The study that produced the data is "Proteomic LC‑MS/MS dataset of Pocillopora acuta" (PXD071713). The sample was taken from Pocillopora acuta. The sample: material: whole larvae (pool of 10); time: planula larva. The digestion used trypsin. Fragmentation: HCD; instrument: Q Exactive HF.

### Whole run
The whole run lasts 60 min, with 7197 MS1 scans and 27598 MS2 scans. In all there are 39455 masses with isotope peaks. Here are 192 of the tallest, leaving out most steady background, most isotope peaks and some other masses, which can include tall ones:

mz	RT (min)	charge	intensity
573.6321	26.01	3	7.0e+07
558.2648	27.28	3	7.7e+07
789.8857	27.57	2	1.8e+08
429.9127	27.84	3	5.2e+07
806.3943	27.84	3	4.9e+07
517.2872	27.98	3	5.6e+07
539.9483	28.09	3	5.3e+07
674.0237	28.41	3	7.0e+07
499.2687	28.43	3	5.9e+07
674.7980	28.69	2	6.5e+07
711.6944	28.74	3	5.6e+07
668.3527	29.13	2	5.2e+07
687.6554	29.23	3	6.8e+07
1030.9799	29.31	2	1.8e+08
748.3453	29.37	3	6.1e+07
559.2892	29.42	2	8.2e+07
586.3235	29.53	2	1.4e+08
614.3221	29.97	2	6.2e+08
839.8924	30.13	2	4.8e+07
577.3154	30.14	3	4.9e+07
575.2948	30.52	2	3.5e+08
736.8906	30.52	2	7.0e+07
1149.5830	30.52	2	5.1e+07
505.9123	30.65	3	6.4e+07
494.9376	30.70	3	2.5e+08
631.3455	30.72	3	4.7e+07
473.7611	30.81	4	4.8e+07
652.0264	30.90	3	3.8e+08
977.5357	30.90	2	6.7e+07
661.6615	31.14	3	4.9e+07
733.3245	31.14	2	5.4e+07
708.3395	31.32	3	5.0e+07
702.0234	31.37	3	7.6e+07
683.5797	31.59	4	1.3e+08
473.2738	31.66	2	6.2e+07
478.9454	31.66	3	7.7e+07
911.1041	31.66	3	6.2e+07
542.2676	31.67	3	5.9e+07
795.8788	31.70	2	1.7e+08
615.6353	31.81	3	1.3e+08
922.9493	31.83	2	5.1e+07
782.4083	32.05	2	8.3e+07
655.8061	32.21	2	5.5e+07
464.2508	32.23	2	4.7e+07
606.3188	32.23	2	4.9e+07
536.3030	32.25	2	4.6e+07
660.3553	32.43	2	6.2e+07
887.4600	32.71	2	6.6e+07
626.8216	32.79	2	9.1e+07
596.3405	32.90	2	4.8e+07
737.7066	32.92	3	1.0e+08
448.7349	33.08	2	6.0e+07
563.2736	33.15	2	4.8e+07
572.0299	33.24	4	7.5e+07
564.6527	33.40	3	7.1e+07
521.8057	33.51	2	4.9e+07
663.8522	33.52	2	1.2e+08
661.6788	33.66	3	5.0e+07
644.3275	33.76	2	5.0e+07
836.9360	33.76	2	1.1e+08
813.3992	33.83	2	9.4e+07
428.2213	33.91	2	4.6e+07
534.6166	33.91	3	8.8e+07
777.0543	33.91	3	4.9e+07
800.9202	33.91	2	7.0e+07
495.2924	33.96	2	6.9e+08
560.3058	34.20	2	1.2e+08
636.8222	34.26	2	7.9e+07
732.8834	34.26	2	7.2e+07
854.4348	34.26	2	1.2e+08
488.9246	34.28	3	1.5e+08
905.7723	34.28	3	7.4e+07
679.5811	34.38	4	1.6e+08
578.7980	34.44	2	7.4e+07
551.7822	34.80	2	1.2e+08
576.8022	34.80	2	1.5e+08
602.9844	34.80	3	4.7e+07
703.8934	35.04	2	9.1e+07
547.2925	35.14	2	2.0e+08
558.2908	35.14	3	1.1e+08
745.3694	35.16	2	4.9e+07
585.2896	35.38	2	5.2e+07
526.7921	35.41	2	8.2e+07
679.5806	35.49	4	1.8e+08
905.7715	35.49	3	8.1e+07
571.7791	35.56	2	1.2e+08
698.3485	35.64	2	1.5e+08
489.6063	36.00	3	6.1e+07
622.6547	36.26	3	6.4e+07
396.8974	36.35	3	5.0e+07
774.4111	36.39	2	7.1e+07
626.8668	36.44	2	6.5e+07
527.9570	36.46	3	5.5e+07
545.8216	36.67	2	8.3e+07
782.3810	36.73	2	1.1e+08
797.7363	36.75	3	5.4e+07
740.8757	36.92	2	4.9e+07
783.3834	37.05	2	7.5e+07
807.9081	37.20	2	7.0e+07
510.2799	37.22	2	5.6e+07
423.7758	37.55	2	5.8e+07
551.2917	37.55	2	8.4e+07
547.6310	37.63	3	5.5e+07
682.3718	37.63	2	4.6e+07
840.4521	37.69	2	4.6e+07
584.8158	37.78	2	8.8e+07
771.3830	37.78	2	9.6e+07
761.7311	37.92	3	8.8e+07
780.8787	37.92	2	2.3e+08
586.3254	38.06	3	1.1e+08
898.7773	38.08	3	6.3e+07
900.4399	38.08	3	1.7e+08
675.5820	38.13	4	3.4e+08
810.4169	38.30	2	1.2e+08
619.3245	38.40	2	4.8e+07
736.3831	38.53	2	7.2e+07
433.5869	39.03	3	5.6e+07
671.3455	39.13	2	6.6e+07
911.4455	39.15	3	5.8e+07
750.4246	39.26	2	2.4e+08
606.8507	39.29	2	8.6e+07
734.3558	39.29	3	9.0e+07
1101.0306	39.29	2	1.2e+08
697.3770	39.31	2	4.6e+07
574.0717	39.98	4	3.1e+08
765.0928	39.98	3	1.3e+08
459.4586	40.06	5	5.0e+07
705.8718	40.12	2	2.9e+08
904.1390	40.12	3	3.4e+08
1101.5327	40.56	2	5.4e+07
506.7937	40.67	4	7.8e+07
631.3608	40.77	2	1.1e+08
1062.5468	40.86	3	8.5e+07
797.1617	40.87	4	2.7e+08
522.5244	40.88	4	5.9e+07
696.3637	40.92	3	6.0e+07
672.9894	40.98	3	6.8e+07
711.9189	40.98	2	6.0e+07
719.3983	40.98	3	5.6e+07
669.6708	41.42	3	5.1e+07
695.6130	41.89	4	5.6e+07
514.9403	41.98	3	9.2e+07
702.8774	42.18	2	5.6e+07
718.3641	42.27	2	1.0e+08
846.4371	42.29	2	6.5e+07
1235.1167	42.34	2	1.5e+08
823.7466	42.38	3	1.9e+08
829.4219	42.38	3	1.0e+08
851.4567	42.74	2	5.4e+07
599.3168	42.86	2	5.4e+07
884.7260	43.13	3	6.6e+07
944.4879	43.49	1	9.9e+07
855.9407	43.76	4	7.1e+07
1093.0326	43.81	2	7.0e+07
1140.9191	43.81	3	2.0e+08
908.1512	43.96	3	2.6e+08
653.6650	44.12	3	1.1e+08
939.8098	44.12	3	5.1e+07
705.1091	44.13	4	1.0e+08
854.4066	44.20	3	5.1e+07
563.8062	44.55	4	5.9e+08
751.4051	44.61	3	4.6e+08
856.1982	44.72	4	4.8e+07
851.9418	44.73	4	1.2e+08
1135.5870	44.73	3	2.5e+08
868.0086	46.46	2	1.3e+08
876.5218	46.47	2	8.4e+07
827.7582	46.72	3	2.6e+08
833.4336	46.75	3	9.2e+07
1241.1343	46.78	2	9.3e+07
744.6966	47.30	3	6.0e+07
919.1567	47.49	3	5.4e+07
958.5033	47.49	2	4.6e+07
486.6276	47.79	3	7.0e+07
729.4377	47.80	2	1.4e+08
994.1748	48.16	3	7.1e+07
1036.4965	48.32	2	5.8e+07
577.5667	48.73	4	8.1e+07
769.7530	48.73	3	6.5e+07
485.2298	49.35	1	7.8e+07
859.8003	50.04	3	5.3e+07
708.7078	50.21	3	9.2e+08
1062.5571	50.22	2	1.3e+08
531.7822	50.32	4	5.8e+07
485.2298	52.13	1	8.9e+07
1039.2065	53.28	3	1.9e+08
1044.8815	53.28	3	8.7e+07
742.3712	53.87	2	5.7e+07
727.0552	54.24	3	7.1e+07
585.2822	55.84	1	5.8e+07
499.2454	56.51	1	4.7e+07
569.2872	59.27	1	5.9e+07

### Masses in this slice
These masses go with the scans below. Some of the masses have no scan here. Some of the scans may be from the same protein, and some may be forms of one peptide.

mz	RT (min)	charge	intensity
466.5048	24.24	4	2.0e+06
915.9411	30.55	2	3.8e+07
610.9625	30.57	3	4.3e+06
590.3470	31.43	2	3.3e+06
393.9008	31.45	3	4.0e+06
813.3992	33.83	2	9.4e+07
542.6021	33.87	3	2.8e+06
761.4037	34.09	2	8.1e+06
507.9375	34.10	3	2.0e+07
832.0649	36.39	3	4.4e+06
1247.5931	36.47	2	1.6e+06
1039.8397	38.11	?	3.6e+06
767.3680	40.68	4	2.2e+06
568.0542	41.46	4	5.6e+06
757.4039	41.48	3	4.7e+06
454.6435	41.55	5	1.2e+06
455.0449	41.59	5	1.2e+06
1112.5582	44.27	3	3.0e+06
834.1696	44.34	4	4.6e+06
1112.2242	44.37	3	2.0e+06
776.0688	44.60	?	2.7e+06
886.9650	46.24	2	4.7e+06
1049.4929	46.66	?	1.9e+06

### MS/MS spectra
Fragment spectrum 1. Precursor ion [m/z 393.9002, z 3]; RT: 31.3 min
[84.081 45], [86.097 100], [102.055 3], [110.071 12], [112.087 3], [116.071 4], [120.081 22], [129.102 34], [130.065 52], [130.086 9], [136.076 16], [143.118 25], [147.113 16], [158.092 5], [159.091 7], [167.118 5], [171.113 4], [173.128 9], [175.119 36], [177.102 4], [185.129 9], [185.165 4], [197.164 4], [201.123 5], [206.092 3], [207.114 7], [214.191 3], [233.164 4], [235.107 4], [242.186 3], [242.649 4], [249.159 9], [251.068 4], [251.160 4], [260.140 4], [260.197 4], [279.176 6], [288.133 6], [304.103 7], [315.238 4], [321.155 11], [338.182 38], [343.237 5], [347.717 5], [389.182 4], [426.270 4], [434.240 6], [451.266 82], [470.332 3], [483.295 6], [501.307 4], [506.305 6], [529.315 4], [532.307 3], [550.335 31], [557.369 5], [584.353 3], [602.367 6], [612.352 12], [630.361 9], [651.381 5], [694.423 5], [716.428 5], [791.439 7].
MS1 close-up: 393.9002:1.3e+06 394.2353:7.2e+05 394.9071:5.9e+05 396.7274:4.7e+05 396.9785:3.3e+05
Best candidate: KITWTVLYR
Confidence in the match: near certain
Source protein: Large ribosomal subunit protein eL24 (pdam_00021365, A0A3M6UGJ5, Pocillopora damicornis)
Peak identities: 86.10: Imm-L/I, 451.27: y3, 84.08: Imm-K-NH3, 338.18: y2, 175.12: y1, 550.34: y4, 136.08: Imm-Y, 612.35: b5-H2O, 321.16: y2-NH3, 630.36: b5, 173.13: internal-TV-CO, 159.09: Imm-W, 288.13: internal-TW, 434.24: y3-NH3, 602.37: a5, 201.12: internal-TV, 651.38: y5, 158.09: y1-NH3, 343.24: b3, 389.18: internal-TWT, 260.14: internal-TW-CO, 529.32: b4, 315.24: a3, 112.09: Imm-R-NH3, 214.19: a2, 242.19: b2

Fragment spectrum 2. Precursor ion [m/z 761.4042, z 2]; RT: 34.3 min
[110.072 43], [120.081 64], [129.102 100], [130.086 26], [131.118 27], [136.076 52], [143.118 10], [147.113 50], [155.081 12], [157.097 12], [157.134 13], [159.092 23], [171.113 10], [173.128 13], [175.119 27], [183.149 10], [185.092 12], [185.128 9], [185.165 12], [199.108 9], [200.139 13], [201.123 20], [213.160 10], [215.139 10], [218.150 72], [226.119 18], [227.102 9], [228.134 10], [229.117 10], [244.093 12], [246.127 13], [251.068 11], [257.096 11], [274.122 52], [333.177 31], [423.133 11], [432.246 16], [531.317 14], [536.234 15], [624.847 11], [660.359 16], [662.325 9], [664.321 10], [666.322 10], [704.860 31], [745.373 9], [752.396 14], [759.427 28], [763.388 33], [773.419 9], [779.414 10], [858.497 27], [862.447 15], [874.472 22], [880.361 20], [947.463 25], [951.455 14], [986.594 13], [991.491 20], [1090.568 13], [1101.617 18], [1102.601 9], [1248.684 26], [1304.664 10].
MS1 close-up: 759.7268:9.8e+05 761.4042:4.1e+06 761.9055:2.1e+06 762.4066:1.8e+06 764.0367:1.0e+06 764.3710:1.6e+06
Best candidate: IC(cam)FDKVVEVVDAK
Confidence in the match: near certain
Source protein: RRM domain-containing protein (pdam_00004120, A0A3M6UBZ5, Pocillopora damicornis)
Peak identities: 129.10: y1-H2O, 218.15: y2, 120.08: Imm-F, 274.12: b2, 147.11: y1, 763.39: b6, 704.86: y12++, 333.18: y3, 759.43: y7, 858.50: y8, 130.09: y1-NH3, 1248.68: y11, 991.49: b8, 201.12: y2-NH3, 1101.62: y10, 660.36: y6, 432.25: y4, 862.45: b7, 752.40: p-H2O++, 531.32: y5, 246.13: a2, 986.59: y9, 1090.57: b9, 200.14: y2-H2O, 423.13: internal-C(cam)FD, 624.85: y11++, 664.32: b5, 1304.66: b11, 229.12: internal-VE, 745.37: b6-H2O

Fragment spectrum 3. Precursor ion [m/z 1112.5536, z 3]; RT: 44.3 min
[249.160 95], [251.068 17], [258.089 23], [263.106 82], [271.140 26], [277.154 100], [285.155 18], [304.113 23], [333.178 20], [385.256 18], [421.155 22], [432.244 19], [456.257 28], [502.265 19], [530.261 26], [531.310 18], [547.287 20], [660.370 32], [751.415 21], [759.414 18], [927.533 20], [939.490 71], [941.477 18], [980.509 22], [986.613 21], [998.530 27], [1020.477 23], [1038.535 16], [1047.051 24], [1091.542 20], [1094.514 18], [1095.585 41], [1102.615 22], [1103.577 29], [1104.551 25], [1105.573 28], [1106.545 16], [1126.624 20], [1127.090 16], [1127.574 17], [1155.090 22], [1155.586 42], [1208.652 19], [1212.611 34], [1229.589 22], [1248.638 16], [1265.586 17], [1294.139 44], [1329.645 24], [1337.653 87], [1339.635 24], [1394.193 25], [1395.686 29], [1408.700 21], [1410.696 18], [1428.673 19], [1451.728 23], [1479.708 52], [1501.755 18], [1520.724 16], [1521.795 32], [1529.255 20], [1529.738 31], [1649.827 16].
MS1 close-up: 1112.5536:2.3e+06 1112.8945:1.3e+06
Best candidate: IYVGNLSYDTDNESLKIC(cam)FDKVVEVVDAK via the M+2 peak
Confidence in the match: near certain
Source protein: RRM domain-containing protein (pdam_00004120, A0A3M6UBZ5, Pocillopora damicornis)
Peak identities: 277.15: b2, 249.16: a2, 1337.65: b23++, 1479.71: y26++, 1294.14: y22++, 1155.59: y20++ iso1, 1212.61: y21++, 1521.80: y13, 660.37: b6, 271.14: internal-VGN, 530.26: b5-NH3, 1394.19: y24++, 1104.55: y19++, 1047.05: y18++, 1451.73: b25++, 1155.09: y20++, 1229.59: b21-H2O++, 1408.70: y12, 333.18: y3, 547.29: b5, 1529.26: y27++, 432.24: y4, 759.41: y7, 285.16: internal-GNL, 531.31: y5, 1520.72: y27-NH3++, 1038.54: y18-NH3++

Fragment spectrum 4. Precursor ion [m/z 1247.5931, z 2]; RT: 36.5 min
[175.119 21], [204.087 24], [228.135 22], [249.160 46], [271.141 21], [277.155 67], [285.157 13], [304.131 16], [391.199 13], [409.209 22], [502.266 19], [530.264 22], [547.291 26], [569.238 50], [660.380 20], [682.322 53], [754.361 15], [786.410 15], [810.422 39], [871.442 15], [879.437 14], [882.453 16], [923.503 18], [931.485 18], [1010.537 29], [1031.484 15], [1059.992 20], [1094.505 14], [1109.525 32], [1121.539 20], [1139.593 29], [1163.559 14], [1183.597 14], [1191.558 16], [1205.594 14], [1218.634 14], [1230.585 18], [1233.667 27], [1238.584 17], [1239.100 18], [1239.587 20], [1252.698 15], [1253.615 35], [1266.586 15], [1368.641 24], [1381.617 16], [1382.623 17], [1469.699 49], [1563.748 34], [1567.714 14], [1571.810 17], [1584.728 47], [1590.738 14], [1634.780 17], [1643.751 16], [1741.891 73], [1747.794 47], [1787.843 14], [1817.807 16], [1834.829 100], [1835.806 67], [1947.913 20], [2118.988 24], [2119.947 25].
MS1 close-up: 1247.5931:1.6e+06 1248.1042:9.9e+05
Best candidate: IYVGNLSYDTDNESLKIC(cam)FDK
Confidence in the match: near certain
Source protein: RRM domain-containing protein (pdam_00004120, A0A3M6UBZ5, Pocillopora damicornis)
Peak identities: 1834.83: y15, 277.16: b2, 682.32: y5, 569.24: y4, 1469.70: y12, 1747.79: y14, 1584.73: y13, 249.16: a2, 810.42: y6, 1253.62: y10, 1109.53: y19++, 1139.59: y9, 1010.54: y8, 547.29: b5, 1368.64: y11, 2118.99: y18, 228.14: internal-NL, 409.21: y3, 530.26: b5-NH3, 271.14: internal-VGN, 1947.91: y16, 660.38: b6, 1059.99: y18++, 923.50: y7, 1239.10: p-NH3++, 1238.58: p-H2O++, 1817.81: y15-NH3, 1031.48: y17++, 1567.71: y13-NH3, 391.20: y3-H2O, 285.16: internal-GNL

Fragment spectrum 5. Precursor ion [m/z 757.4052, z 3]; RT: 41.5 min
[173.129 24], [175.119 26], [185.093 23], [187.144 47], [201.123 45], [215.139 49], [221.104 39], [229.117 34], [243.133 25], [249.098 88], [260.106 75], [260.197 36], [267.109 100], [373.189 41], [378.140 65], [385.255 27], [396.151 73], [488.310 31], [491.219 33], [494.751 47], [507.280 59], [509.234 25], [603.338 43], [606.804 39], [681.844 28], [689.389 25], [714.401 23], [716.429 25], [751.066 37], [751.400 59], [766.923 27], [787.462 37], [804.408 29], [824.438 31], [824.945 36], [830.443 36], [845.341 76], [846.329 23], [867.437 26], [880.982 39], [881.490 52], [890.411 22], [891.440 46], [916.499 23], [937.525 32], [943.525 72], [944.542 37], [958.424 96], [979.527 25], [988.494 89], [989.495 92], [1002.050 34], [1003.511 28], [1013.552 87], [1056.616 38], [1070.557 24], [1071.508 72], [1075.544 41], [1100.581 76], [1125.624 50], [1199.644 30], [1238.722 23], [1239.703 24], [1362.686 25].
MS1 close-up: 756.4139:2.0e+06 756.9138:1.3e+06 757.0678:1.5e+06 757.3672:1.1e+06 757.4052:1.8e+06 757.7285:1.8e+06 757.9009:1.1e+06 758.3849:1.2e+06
Best candidate: EHEIIDFFLGSHLKDEVLK via the M+1 peak
Confidence in the match: near certain
Source protein: Small ribosomal subunit protein uS5 (pdam_00021718, A0A3M6TJ54, Pocillopora damicornis)
Peak identities: 267.11: b2, 249.10: b2-H2O, 396.15: b3, 378.14: b3-H2O, 751.40: p-NH3+++, 881.49: y15++ iso1, 1125.62: y10, 891.44: b15++, 603.34: y5, 880.98: y15++, 751.07: p-H2O+++, 260.20: y2, 824.95: y14++ iso1, 1002.05: y17++, 491.22: b4-H2O, 937.53: y16++, 824.44: y14++, 488.31: y4, 766.92: y13++, 509.23: b4, 1070.56: y18++, 1238.72: y11, 714.40: y6-NH3

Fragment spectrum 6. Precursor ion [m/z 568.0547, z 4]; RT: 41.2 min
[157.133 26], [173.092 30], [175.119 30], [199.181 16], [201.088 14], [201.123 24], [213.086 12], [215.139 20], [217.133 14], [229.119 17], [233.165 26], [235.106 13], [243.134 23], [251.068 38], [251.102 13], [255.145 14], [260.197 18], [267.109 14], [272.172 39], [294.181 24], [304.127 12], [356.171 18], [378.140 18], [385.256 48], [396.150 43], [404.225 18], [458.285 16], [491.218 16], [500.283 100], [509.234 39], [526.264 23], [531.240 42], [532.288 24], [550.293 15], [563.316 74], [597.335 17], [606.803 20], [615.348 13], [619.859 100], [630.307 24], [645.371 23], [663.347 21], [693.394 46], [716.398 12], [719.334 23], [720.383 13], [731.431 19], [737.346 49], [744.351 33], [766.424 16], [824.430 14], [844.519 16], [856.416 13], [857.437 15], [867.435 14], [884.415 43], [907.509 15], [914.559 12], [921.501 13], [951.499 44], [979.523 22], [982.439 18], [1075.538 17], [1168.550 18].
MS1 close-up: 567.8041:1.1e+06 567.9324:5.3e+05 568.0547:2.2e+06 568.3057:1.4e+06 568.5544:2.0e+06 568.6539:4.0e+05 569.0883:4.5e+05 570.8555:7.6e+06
Best candidate: EHEIIDFFLGSHLKDEVLK
Confidence in the match: near certain
Source protein: Small ribosomal subunit protein uS5 (pdam_00021718, A0A3M6TJ54, Pocillopora damicornis)
Peak identities: 619.86: y11++, 563.32: y10++, 737.35: b6, 693.39: y12++, 396.15: b3, 884.42: b7, 509.23: b4, 719.33: b6-H2O, 731.43: y6, 260.20: y2, 378.14: b3-H2O, 844.52: y7, 267.11: b2, 856.42: a7

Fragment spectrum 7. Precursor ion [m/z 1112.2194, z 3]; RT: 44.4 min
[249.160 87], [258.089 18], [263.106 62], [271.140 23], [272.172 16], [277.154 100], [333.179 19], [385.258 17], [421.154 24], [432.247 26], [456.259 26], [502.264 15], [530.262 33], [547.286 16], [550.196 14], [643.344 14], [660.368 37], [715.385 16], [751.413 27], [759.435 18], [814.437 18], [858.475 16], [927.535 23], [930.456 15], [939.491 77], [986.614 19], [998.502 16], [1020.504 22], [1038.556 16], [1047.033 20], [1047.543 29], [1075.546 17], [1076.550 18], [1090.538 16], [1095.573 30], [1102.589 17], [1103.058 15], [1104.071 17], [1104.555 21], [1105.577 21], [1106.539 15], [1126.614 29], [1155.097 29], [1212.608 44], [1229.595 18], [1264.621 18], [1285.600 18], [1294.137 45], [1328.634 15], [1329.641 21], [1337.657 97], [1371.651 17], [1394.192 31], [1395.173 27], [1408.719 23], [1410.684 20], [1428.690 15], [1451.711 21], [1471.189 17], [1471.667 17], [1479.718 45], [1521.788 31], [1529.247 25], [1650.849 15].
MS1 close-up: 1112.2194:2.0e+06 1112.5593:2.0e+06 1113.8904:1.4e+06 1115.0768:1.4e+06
Best candidate: IYVGNLSYDTDNESLKIC(cam)FDKVVEVVDAK via the M+1 peak
Confidence in the match: near certain
Source protein: RRM domain-containing protein (pdam_00004120, A0A3M6UBZ5, Pocillopora damicornis)
Peak identities: 277.15: b2, 1337.66: b23++, 249.16: a2, 1479.72: y26++, 1294.14: y22++, 1212.61: y21++, 660.37: b6, 530.26: b5-NH3, 1521.79: y13, 1394.19: y24++, 1095.57: y19-H2O++, 1047.54: y18++ iso1, 1155.10: y20++, 432.25: y4, 1529.25: y27++, 1408.72: y12, 271.14: internal-VGN, 1104.56: y19++, 1451.71: b25++, 1047.03: y18++, 333.18: y3, 759.44: y7, 1229.60: b21-H2O++, 1285.60: y22-NH3++, 1471.19: y26-NH3++, 1038.56: y18-NH3++, 547.29: b5, 1328.63: b23-H2O++, 643.34: b6-NH3

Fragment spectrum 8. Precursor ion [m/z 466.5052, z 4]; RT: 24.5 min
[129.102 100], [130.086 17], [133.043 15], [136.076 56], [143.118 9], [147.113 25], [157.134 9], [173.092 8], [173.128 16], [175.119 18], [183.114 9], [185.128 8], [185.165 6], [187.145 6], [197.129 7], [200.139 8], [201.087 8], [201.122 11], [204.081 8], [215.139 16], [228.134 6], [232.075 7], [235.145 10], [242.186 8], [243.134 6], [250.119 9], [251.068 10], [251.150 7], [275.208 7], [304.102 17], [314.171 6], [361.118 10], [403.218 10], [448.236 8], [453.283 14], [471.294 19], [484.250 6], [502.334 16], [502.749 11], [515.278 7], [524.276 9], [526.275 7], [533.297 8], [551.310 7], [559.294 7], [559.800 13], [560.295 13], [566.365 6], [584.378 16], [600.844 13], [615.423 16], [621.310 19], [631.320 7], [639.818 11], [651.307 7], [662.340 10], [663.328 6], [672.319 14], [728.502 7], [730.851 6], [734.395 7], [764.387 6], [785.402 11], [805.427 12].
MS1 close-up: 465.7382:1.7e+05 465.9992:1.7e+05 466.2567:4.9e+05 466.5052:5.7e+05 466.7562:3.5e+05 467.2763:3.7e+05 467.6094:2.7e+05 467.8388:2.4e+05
Best candidate: no peptide assigned

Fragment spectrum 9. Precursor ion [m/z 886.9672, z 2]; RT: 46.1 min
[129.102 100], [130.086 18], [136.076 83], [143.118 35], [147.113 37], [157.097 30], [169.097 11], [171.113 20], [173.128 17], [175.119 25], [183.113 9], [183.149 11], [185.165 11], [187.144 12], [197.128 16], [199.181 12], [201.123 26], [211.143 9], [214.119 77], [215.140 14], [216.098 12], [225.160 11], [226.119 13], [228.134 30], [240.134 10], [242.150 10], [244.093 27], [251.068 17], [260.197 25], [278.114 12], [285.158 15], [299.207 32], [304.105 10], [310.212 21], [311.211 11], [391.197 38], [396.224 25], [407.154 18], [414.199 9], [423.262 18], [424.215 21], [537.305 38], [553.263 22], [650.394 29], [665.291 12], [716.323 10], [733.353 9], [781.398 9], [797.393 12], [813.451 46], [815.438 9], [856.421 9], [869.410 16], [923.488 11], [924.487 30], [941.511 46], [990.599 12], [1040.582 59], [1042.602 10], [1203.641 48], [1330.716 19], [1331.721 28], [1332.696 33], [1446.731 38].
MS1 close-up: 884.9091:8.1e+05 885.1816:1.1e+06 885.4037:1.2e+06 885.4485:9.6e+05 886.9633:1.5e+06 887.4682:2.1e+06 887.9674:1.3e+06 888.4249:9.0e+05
Best candidate: GVGLNEYVQYLNYLK
Confidence in the match: near certain
Source protein: Cytochrome c oxidase subunit 2 (COX2, B5L5K8, Pocillopora damicornis)
Peak identities: 129.10: a2, 136.08: Imm-Y, 214.12: b3, 1040.58: y8, 1203.64: y9, 813.45: y6, 941.51: y7, 391.20: internal-YVQ, 537.31: y4, 1446.73: y11, 147.11: y1, 143.12: internal-GL-CO, 1332.70: y10, 157.10: b2, 228.13: internal-LN, 924.49: y7-NH3, 650.39: y5, 244.09: internal-NE, 260.20: y2, 553.26: b6-NH3, 424.22: b5-NH3, 171.11: internal-GL, 407.15: internal-NEY, 423.26: y3, 130.09: y1-NH3, 285.16: internal-GLN, 278.11: internal-NY, 216.10: internal-NE-CO, 716.32: b7-NH3, 414.20: internal-GLNE, 733.35: b7

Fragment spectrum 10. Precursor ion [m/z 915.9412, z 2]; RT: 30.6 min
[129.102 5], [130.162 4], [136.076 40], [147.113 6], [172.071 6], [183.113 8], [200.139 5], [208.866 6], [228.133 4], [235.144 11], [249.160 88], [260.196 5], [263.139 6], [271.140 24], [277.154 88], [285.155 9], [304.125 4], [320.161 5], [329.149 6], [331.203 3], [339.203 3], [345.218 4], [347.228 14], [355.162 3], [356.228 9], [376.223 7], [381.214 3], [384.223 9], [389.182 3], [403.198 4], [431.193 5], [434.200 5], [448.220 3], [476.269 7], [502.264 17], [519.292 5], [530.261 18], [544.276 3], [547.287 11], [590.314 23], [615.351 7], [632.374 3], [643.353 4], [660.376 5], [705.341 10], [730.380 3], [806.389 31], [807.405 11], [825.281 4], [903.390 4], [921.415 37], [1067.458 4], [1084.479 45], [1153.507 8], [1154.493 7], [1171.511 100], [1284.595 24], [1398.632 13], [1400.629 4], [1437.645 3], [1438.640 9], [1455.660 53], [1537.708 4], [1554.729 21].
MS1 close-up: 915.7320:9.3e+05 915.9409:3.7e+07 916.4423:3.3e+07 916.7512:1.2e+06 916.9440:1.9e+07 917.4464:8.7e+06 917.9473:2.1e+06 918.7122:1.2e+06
Relative to scan 4, the neutral mass is about 663.30 Da lighter. Shared peaks include scan 4's b2, b5 and b6. Shifted by that mass: scan 4's y6 to 147.11 (y1 here), y7 to 260.20 (y2 here), y8 to 347.23 (y3 here), y10 to 590.31 (y5 here), y11 to 705.34 (y6 here).
Best candidate: IYVGNLSYDTDNESLK
Confidence in the match: near certain
Source protein: RRM domain-containing protein (pdam_00004120, A0A3M6UBZ5, Pocillopora damicornis)
Peak identities: 1171.51: y10, 277.15: b2, 249.16: a2, 1455.66: y13, 1084.48: y9, 136.08: Imm-Y, 921.42: y8, 806.39: y7, 1284.60: y11, 271.14: internal-VGN, 590.31: y5, 1554.73: y14, 530.26: b5-NH3, 347.23: y3, 1398.63: y12, 547.29: b5, 235.14: internal-YV-CO, 705.34: y6, 1438.64: y13-NH3, 384.22: internal-VGNL, 285.16: internal-GNL, 1153.51: y10-H2O, 1154.49: y10-NH3, 376.22: b3, 476.27: y4, 147.11: y1, 263.14: internal-YV, 172.07: internal-GN, 129.10: y1-H2O, 260.20: y2, 519.29: a5, 660.38: b6, 200.14: internal-NL-CO, 434.20: internal-YVGN, 320.16: internal-YVG, 1537.71: y14-NH3, 228.13: internal-NL, 1067.46: y9-NH3, 730.38: b7-NH3, 1437.65: y13-H2O, 632.37: a6

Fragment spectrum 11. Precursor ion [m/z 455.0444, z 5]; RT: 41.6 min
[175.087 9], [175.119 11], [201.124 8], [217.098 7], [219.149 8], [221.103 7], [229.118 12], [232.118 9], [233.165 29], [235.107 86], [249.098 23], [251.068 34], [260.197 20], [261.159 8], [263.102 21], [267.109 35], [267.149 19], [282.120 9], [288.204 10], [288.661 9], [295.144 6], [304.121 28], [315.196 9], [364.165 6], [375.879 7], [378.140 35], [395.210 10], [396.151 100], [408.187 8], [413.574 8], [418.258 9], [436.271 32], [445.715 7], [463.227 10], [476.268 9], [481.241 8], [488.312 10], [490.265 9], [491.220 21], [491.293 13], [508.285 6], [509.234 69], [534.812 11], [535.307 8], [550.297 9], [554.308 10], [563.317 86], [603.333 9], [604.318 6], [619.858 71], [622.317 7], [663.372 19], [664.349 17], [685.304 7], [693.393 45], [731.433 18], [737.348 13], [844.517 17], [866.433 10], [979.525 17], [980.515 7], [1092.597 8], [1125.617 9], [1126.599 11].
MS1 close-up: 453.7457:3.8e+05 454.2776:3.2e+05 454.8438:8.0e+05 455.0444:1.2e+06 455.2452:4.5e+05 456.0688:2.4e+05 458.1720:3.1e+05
Best candidate: EHEIIDFFLGSHLKDEVLK via the M+2 peak
Confidence in the match: near certain
Source protein: Small ribosomal subunit protein uS5 (pdam_00021718, A0A3M6TJ54, Pocillopora damicornis)
Peak identities: 396.15: b3, 563.32: y10++, 235.11: internal-DF-CO, 619.86: y11++, 509.23: b4, 693.39: y12++, 267.11: b2, 378.14: b3-H2O, 233.17: internal-FL-CO, 249.10: b2-H2O, 263.10: internal-DF, 491.22: b4-H2O, 260.20: y2, 267.15: internal-FF-CO, 731.43: y6, 844.52: y7, 491.29: y8++, 737.35: b6, 229.12: internal-ID, 534.81: y9++, 488.31: y4, 554.31: y10-H2O++, 282.12: internal-GSH, 603.33: y5, 1125.62: y10, 261.16: internal-FL, 201.12: internal-ID-CO, 481.24: a4, 413.57: y11+++, 622.32: b5, 375.88: y10+++, 295.14: internal-FF, 604.32: b5-H2O

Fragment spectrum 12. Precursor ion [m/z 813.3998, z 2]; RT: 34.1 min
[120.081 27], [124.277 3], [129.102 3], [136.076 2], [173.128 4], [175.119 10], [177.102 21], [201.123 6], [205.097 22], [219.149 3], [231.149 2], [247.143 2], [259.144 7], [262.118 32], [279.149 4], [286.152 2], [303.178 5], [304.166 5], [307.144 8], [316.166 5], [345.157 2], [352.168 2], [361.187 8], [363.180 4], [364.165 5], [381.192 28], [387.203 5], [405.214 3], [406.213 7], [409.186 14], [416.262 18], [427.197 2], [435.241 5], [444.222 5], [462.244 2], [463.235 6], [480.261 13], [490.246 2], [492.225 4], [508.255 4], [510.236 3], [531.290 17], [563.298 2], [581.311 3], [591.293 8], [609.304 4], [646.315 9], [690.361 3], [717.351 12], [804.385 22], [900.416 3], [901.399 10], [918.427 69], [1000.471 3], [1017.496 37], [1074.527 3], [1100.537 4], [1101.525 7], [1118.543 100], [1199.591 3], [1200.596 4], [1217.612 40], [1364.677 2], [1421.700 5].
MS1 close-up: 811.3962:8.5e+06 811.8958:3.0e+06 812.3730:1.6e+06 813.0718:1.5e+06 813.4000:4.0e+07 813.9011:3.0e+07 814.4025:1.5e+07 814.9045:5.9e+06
Best candidate: GFGFVTVNSADDIQR
Confidence in the match: near certain
Source protein: RRM domain-containing protein (pdam_00004120, A0A3M6UBZ5, Pocillopora damicornis)
Peak identities: 1118.54: y10, 918.43: y8, 1217.61: y11, 1017.50: y9, 262.12: b3, 381.19: a4, 120.08: Imm-F, 804.39: y7, 205.10: b2, 177.10: a2, 416.26: y3, 531.29: y4, 409.19: b4, 480.26: a5, 717.35: y6, 901.40: y8-NH3, 175.12: y1, 646.32: y5, 591.29: b6-H2O, 1101.53: y10-NH3, 201.12: internal-VT, 304.17: internal-GFV, 303.18: y2, 1421.70: y13, 508.26: b5, 1200.60: y11-H2O iso1, 173.13: internal-VT-CO, 609.30: b6, 1100.54: y10-H2O, 690.36: b7-H2O, 1000.47: y9-NH3, 219.15: internal-FV-CO, 1199.59: y11-H2O, 900.42: y8-H2O, 405.21: internal-GFVT, 581.31: a6, 1364.68: y12, 286.15: y2-NH3, 247.14: internal-FV, 490.25: b5-H2O, 352.17: internal-FGF

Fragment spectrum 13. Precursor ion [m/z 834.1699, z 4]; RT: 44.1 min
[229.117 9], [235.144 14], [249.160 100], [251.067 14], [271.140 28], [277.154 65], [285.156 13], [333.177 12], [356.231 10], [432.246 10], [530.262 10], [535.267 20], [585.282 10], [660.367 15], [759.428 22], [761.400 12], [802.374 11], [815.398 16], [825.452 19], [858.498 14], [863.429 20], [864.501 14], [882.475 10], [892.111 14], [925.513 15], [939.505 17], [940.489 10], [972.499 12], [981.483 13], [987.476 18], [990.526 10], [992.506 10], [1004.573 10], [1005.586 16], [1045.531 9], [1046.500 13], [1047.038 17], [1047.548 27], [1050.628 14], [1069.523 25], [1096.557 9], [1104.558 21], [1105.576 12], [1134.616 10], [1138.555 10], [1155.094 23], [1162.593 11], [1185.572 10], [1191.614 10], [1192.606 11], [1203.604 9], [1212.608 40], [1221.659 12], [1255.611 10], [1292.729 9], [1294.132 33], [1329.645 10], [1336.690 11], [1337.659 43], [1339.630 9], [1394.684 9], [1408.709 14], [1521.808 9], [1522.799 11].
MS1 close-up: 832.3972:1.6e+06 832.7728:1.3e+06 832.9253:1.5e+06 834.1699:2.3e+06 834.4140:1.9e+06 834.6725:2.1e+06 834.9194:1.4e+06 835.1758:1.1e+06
Relative to scan 4, the neutral mass is about 839.48 Da heavier. The peaks in common include scan 4's b2 and b6. Moved by the same mass: scan 4's y4 to 1408.71 (y12 here), y5 to 1521.81 (y13 here).
Best candidate: IYVGNLSYDTDNESLKIC(cam)FDKVVEVVDAK
Confidence in the match: near certain
Source protein: RRM domain-containing protein (pdam_00004120, A0A3M6UBZ5, Pocillopora damicornis)
Peak identities: 249.16: a2, 277.15: b2, 1337.66: b23++, 1212.61: y21++, 1294.13: y22++, 271.14: internal-VGN, 1047.55: y18++ iso1, 1155.09: y20++, 759.43: y7, 1104.56: y19++, 825.45: y14++, 1047.04: y18++, 660.37: b6, 925.51: y16++, 858.50: y8, 892.11: b23+++, 1408.71: y12, 285.16: internal-GNL, 761.40: y13++, 333.18: y3, 1522.80: y13 iso1, 530.26: b5-NH3, 432.25: y4, 1521.81: y13, 229.12: internal-VE, 1203.60: y21-H2O++

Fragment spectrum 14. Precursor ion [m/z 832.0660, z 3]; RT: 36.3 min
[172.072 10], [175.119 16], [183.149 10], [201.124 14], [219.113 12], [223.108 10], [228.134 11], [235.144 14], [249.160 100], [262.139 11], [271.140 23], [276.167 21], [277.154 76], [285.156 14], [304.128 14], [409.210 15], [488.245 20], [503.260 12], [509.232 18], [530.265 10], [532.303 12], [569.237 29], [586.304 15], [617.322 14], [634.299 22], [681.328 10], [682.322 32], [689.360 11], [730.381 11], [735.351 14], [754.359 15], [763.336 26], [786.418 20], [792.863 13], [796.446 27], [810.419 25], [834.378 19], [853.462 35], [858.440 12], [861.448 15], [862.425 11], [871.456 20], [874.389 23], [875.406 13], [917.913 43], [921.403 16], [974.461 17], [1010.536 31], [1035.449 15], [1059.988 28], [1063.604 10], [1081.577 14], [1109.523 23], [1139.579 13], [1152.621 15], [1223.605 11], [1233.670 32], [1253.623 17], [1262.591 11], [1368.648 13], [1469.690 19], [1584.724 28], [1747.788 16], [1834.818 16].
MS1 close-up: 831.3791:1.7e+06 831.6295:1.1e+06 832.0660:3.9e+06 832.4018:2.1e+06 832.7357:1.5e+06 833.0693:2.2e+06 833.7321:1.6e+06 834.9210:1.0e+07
The same neutral mass as scan 4, in a different charge state and at about the same time. The peaks in common include that scan's y10, y11, y12, y13, y14, y15, y18++ and y19++.
Best candidate: IYVGNLSYDTDNESLKIC(cam)FDK
Confidence in the match: near certain
Source protein: RRM domain-containing protein (pdam_00004120, A0A3M6UBZ5, Pocillopora damicornis)
Peak identities: 249.16: a2, 277.15: b2, 917.91: y15++, 682.32: y5, 1010.54: y8, 569.24: y4, 1584.72: y13, 1059.99: y18++, 810.42: y6, 271.14: internal-VGN, 1109.52: y19++, 874.39: y14++, 1469.69: y12, 1253.62: y10, 974.46: y16++, 1834.82: y15, 1747.79: y14, 409.21: y3, 735.35: y12++, 285.16: internal-GNL, 201.12: internal-LS, 1139.58: y9, 1368.65: y11, 792.86: y13++, 730.38: b7-NH3, 262.14: y2, 228.13: internal-NL, 530.27: b5-NH3, 172.07: internal-GN

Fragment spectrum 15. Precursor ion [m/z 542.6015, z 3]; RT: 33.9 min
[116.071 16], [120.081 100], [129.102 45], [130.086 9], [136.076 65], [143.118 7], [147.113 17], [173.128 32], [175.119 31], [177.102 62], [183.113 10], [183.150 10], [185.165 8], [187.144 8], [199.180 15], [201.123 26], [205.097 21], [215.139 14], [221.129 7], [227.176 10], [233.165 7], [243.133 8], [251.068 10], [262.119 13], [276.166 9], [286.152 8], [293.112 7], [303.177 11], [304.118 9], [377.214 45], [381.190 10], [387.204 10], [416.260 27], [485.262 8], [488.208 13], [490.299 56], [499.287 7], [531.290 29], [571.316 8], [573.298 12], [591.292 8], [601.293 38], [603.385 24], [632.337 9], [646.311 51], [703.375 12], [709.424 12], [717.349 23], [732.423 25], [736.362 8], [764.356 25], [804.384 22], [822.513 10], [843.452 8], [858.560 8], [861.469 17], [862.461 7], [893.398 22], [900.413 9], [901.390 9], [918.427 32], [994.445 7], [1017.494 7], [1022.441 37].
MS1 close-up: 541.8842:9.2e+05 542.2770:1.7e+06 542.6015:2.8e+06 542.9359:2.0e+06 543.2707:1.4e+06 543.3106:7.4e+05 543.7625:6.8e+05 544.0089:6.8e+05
Same neutral mass as scan 12, at another charge and at about the same time. Shared peaks include that scan's y2, y3, y4, y5, y6, y7, y8 and y9.
Best candidate: GFGFVTVNSADDIQR
Confidence in the match: near certain
Source protein: RRM domain-containing protein (pdam_00004120, A0A3M6UBZ5, Pocillopora damicornis)
Peak identities: 120.08: Imm-F, 177.10: a2, 646.31: y5, 918.43: y8, 175.12: y1, 531.29: y4, 416.26: y3, 717.35: y6, 804.38: y7, 205.10: b2, 262.12: b3, 303.18: y2, 900.41: y8-H2O, 591.29: b6-H2O, 286.15: y2-NH3, 1017.49: y9
Apparently also in the isolation window: ERDSIYEELLTTR (3+), giving 276.17: y2, 377.21: y3, 488.21: b4, 490.30: y4, 601.29: b5, 603.39: y5, 732.42: y6, 764.36: b6, 861.47: y7, 893.40: b7, 1022.44: b8

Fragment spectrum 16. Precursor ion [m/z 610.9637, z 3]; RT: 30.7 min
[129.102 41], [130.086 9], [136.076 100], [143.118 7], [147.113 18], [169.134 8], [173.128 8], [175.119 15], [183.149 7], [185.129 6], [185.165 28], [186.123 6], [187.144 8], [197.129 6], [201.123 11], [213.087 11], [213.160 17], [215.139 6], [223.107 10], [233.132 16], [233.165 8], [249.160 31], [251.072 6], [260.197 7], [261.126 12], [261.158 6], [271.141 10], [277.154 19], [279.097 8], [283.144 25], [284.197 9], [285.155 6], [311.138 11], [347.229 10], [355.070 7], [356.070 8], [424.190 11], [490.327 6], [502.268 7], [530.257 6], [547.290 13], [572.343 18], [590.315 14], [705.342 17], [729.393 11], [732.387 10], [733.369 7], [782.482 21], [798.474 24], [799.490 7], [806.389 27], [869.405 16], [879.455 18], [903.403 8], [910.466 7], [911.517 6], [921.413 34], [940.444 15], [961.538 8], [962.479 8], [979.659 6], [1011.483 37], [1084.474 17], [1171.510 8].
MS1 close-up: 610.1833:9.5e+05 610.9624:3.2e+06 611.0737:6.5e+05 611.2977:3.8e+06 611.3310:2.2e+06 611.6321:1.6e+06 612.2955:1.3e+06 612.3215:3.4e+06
The same neutral mass as scan 10, at another charge and at about the same time. Recurring here: that scan's y2, y3, y5, y6, y7, y8, y9 and y10.
Best candidate: IYVGNLSYDTDNESLK
Confidence in the match: near certain
Source protein: RRM domain-containing protein (pdam_00004120, A0A3M6UBZ5, Pocillopora damicornis)
Peak identities: 136.08: Imm-Y, 129.10: y1-H2O, 921.41: y8, 249.16: a2, 806.39: y7, 277.15: b2, 147.11: y1, 1084.47: y9, 705.34: y6, 590.32: y5, 547.29: b5, 729.39: b7-H2O, 347.23: y3, 271.14: internal-VGN, 130.09: y1-NH3, 1171.51: y10, 903.40: y8-H2O, 260.20: y2, 910.47: b8, 530.26: b5-NH3, 285.16: internal-GNL

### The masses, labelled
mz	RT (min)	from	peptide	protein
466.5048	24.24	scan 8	unknown	-
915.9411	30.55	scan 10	IYVGNLSYDTDNESLK	RRM domain-containing protein (A0A3M6UBZ5)
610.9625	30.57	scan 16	IYVGNLSYDTDNESLK	RRM domain-containing protein (A0A3M6UBZ5)
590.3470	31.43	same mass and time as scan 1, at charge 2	KITWTVLYR	Large ribosomal subunit protein eL24 (A0A3M6UGJ5)
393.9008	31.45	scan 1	KITWTVLYR	Large ribosomal subunit protein eL24 (A0A3M6UGJ5)
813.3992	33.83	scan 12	GFGFVTVNSADDIQR	RRM domain-containing protein (A0A3M6UBZ5)
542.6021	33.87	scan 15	GFGFVTVNSADDIQR	RRM domain-containing protein (A0A3M6UBZ5)
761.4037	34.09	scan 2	IC(cam)FDKVVEVVDAK	RRM domain-containing protein (A0A3M6UBZ5)
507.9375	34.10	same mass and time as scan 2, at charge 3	IC(cam)FDKVVEVVDAK	RRM domain-containing protein (A0A3M6UBZ5)
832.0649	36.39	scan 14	IYVGNLSYDTDNESLKIC(cam)FDK	RRM domain-containing protein (A0A3M6UBZ5)
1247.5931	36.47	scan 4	IYVGNLSYDTDNESLKIC(cam)FDK	RRM domain-containing protein (A0A3M6UBZ5)
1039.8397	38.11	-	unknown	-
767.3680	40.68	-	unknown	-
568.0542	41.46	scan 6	EHEIIDFFLGSHLKDEVLK	Small ribosomal subunit protein uS5 (A0A3M6TJ54)
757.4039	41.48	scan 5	EHEIIDFFLGSHLKDEVLK via the M+1 peak	Small ribosomal subunit protein uS5 (A0A3M6TJ54)
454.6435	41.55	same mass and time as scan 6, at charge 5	EHEIIDFFLGSHLKDEVLK	Small ribosomal subunit protein uS5 (A0A3M6TJ54)
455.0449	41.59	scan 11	EHEIIDFFLGSHLKDEVLK via the M+2 peak	Small ribosomal subunit protein uS5 (A0A3M6TJ54)
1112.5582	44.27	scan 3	IYVGNLSYDTDNESLKIC(cam)FDKVVEVVDAK via the M+2 peak	RRM domain-containing protein (A0A3M6UBZ5)
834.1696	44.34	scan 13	IYVGNLSYDTDNESLKIC(cam)FDKVVEVVDAK	RRM domain-containing protein (A0A3M6UBZ5)
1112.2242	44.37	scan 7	IYVGNLSYDTDNESLKIC(cam)FDKVVEVVDAK via the M+1 peak	RRM domain-containing protein (A0A3M6UBZ5)
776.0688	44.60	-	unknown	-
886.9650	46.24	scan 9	GVGLNEYVQYLNYLK	COX2
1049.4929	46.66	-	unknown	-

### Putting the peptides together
- Scans 2, 3, 4, 7, 10, 12, 13, 14, 15 and 16: 5 peptides of RRM domain-containing protein (pdam_00004120, A0A3M6UBZ5, Pocillopora damicornis). These scans cover residues 6-34 and 47-61 of its 165 residues.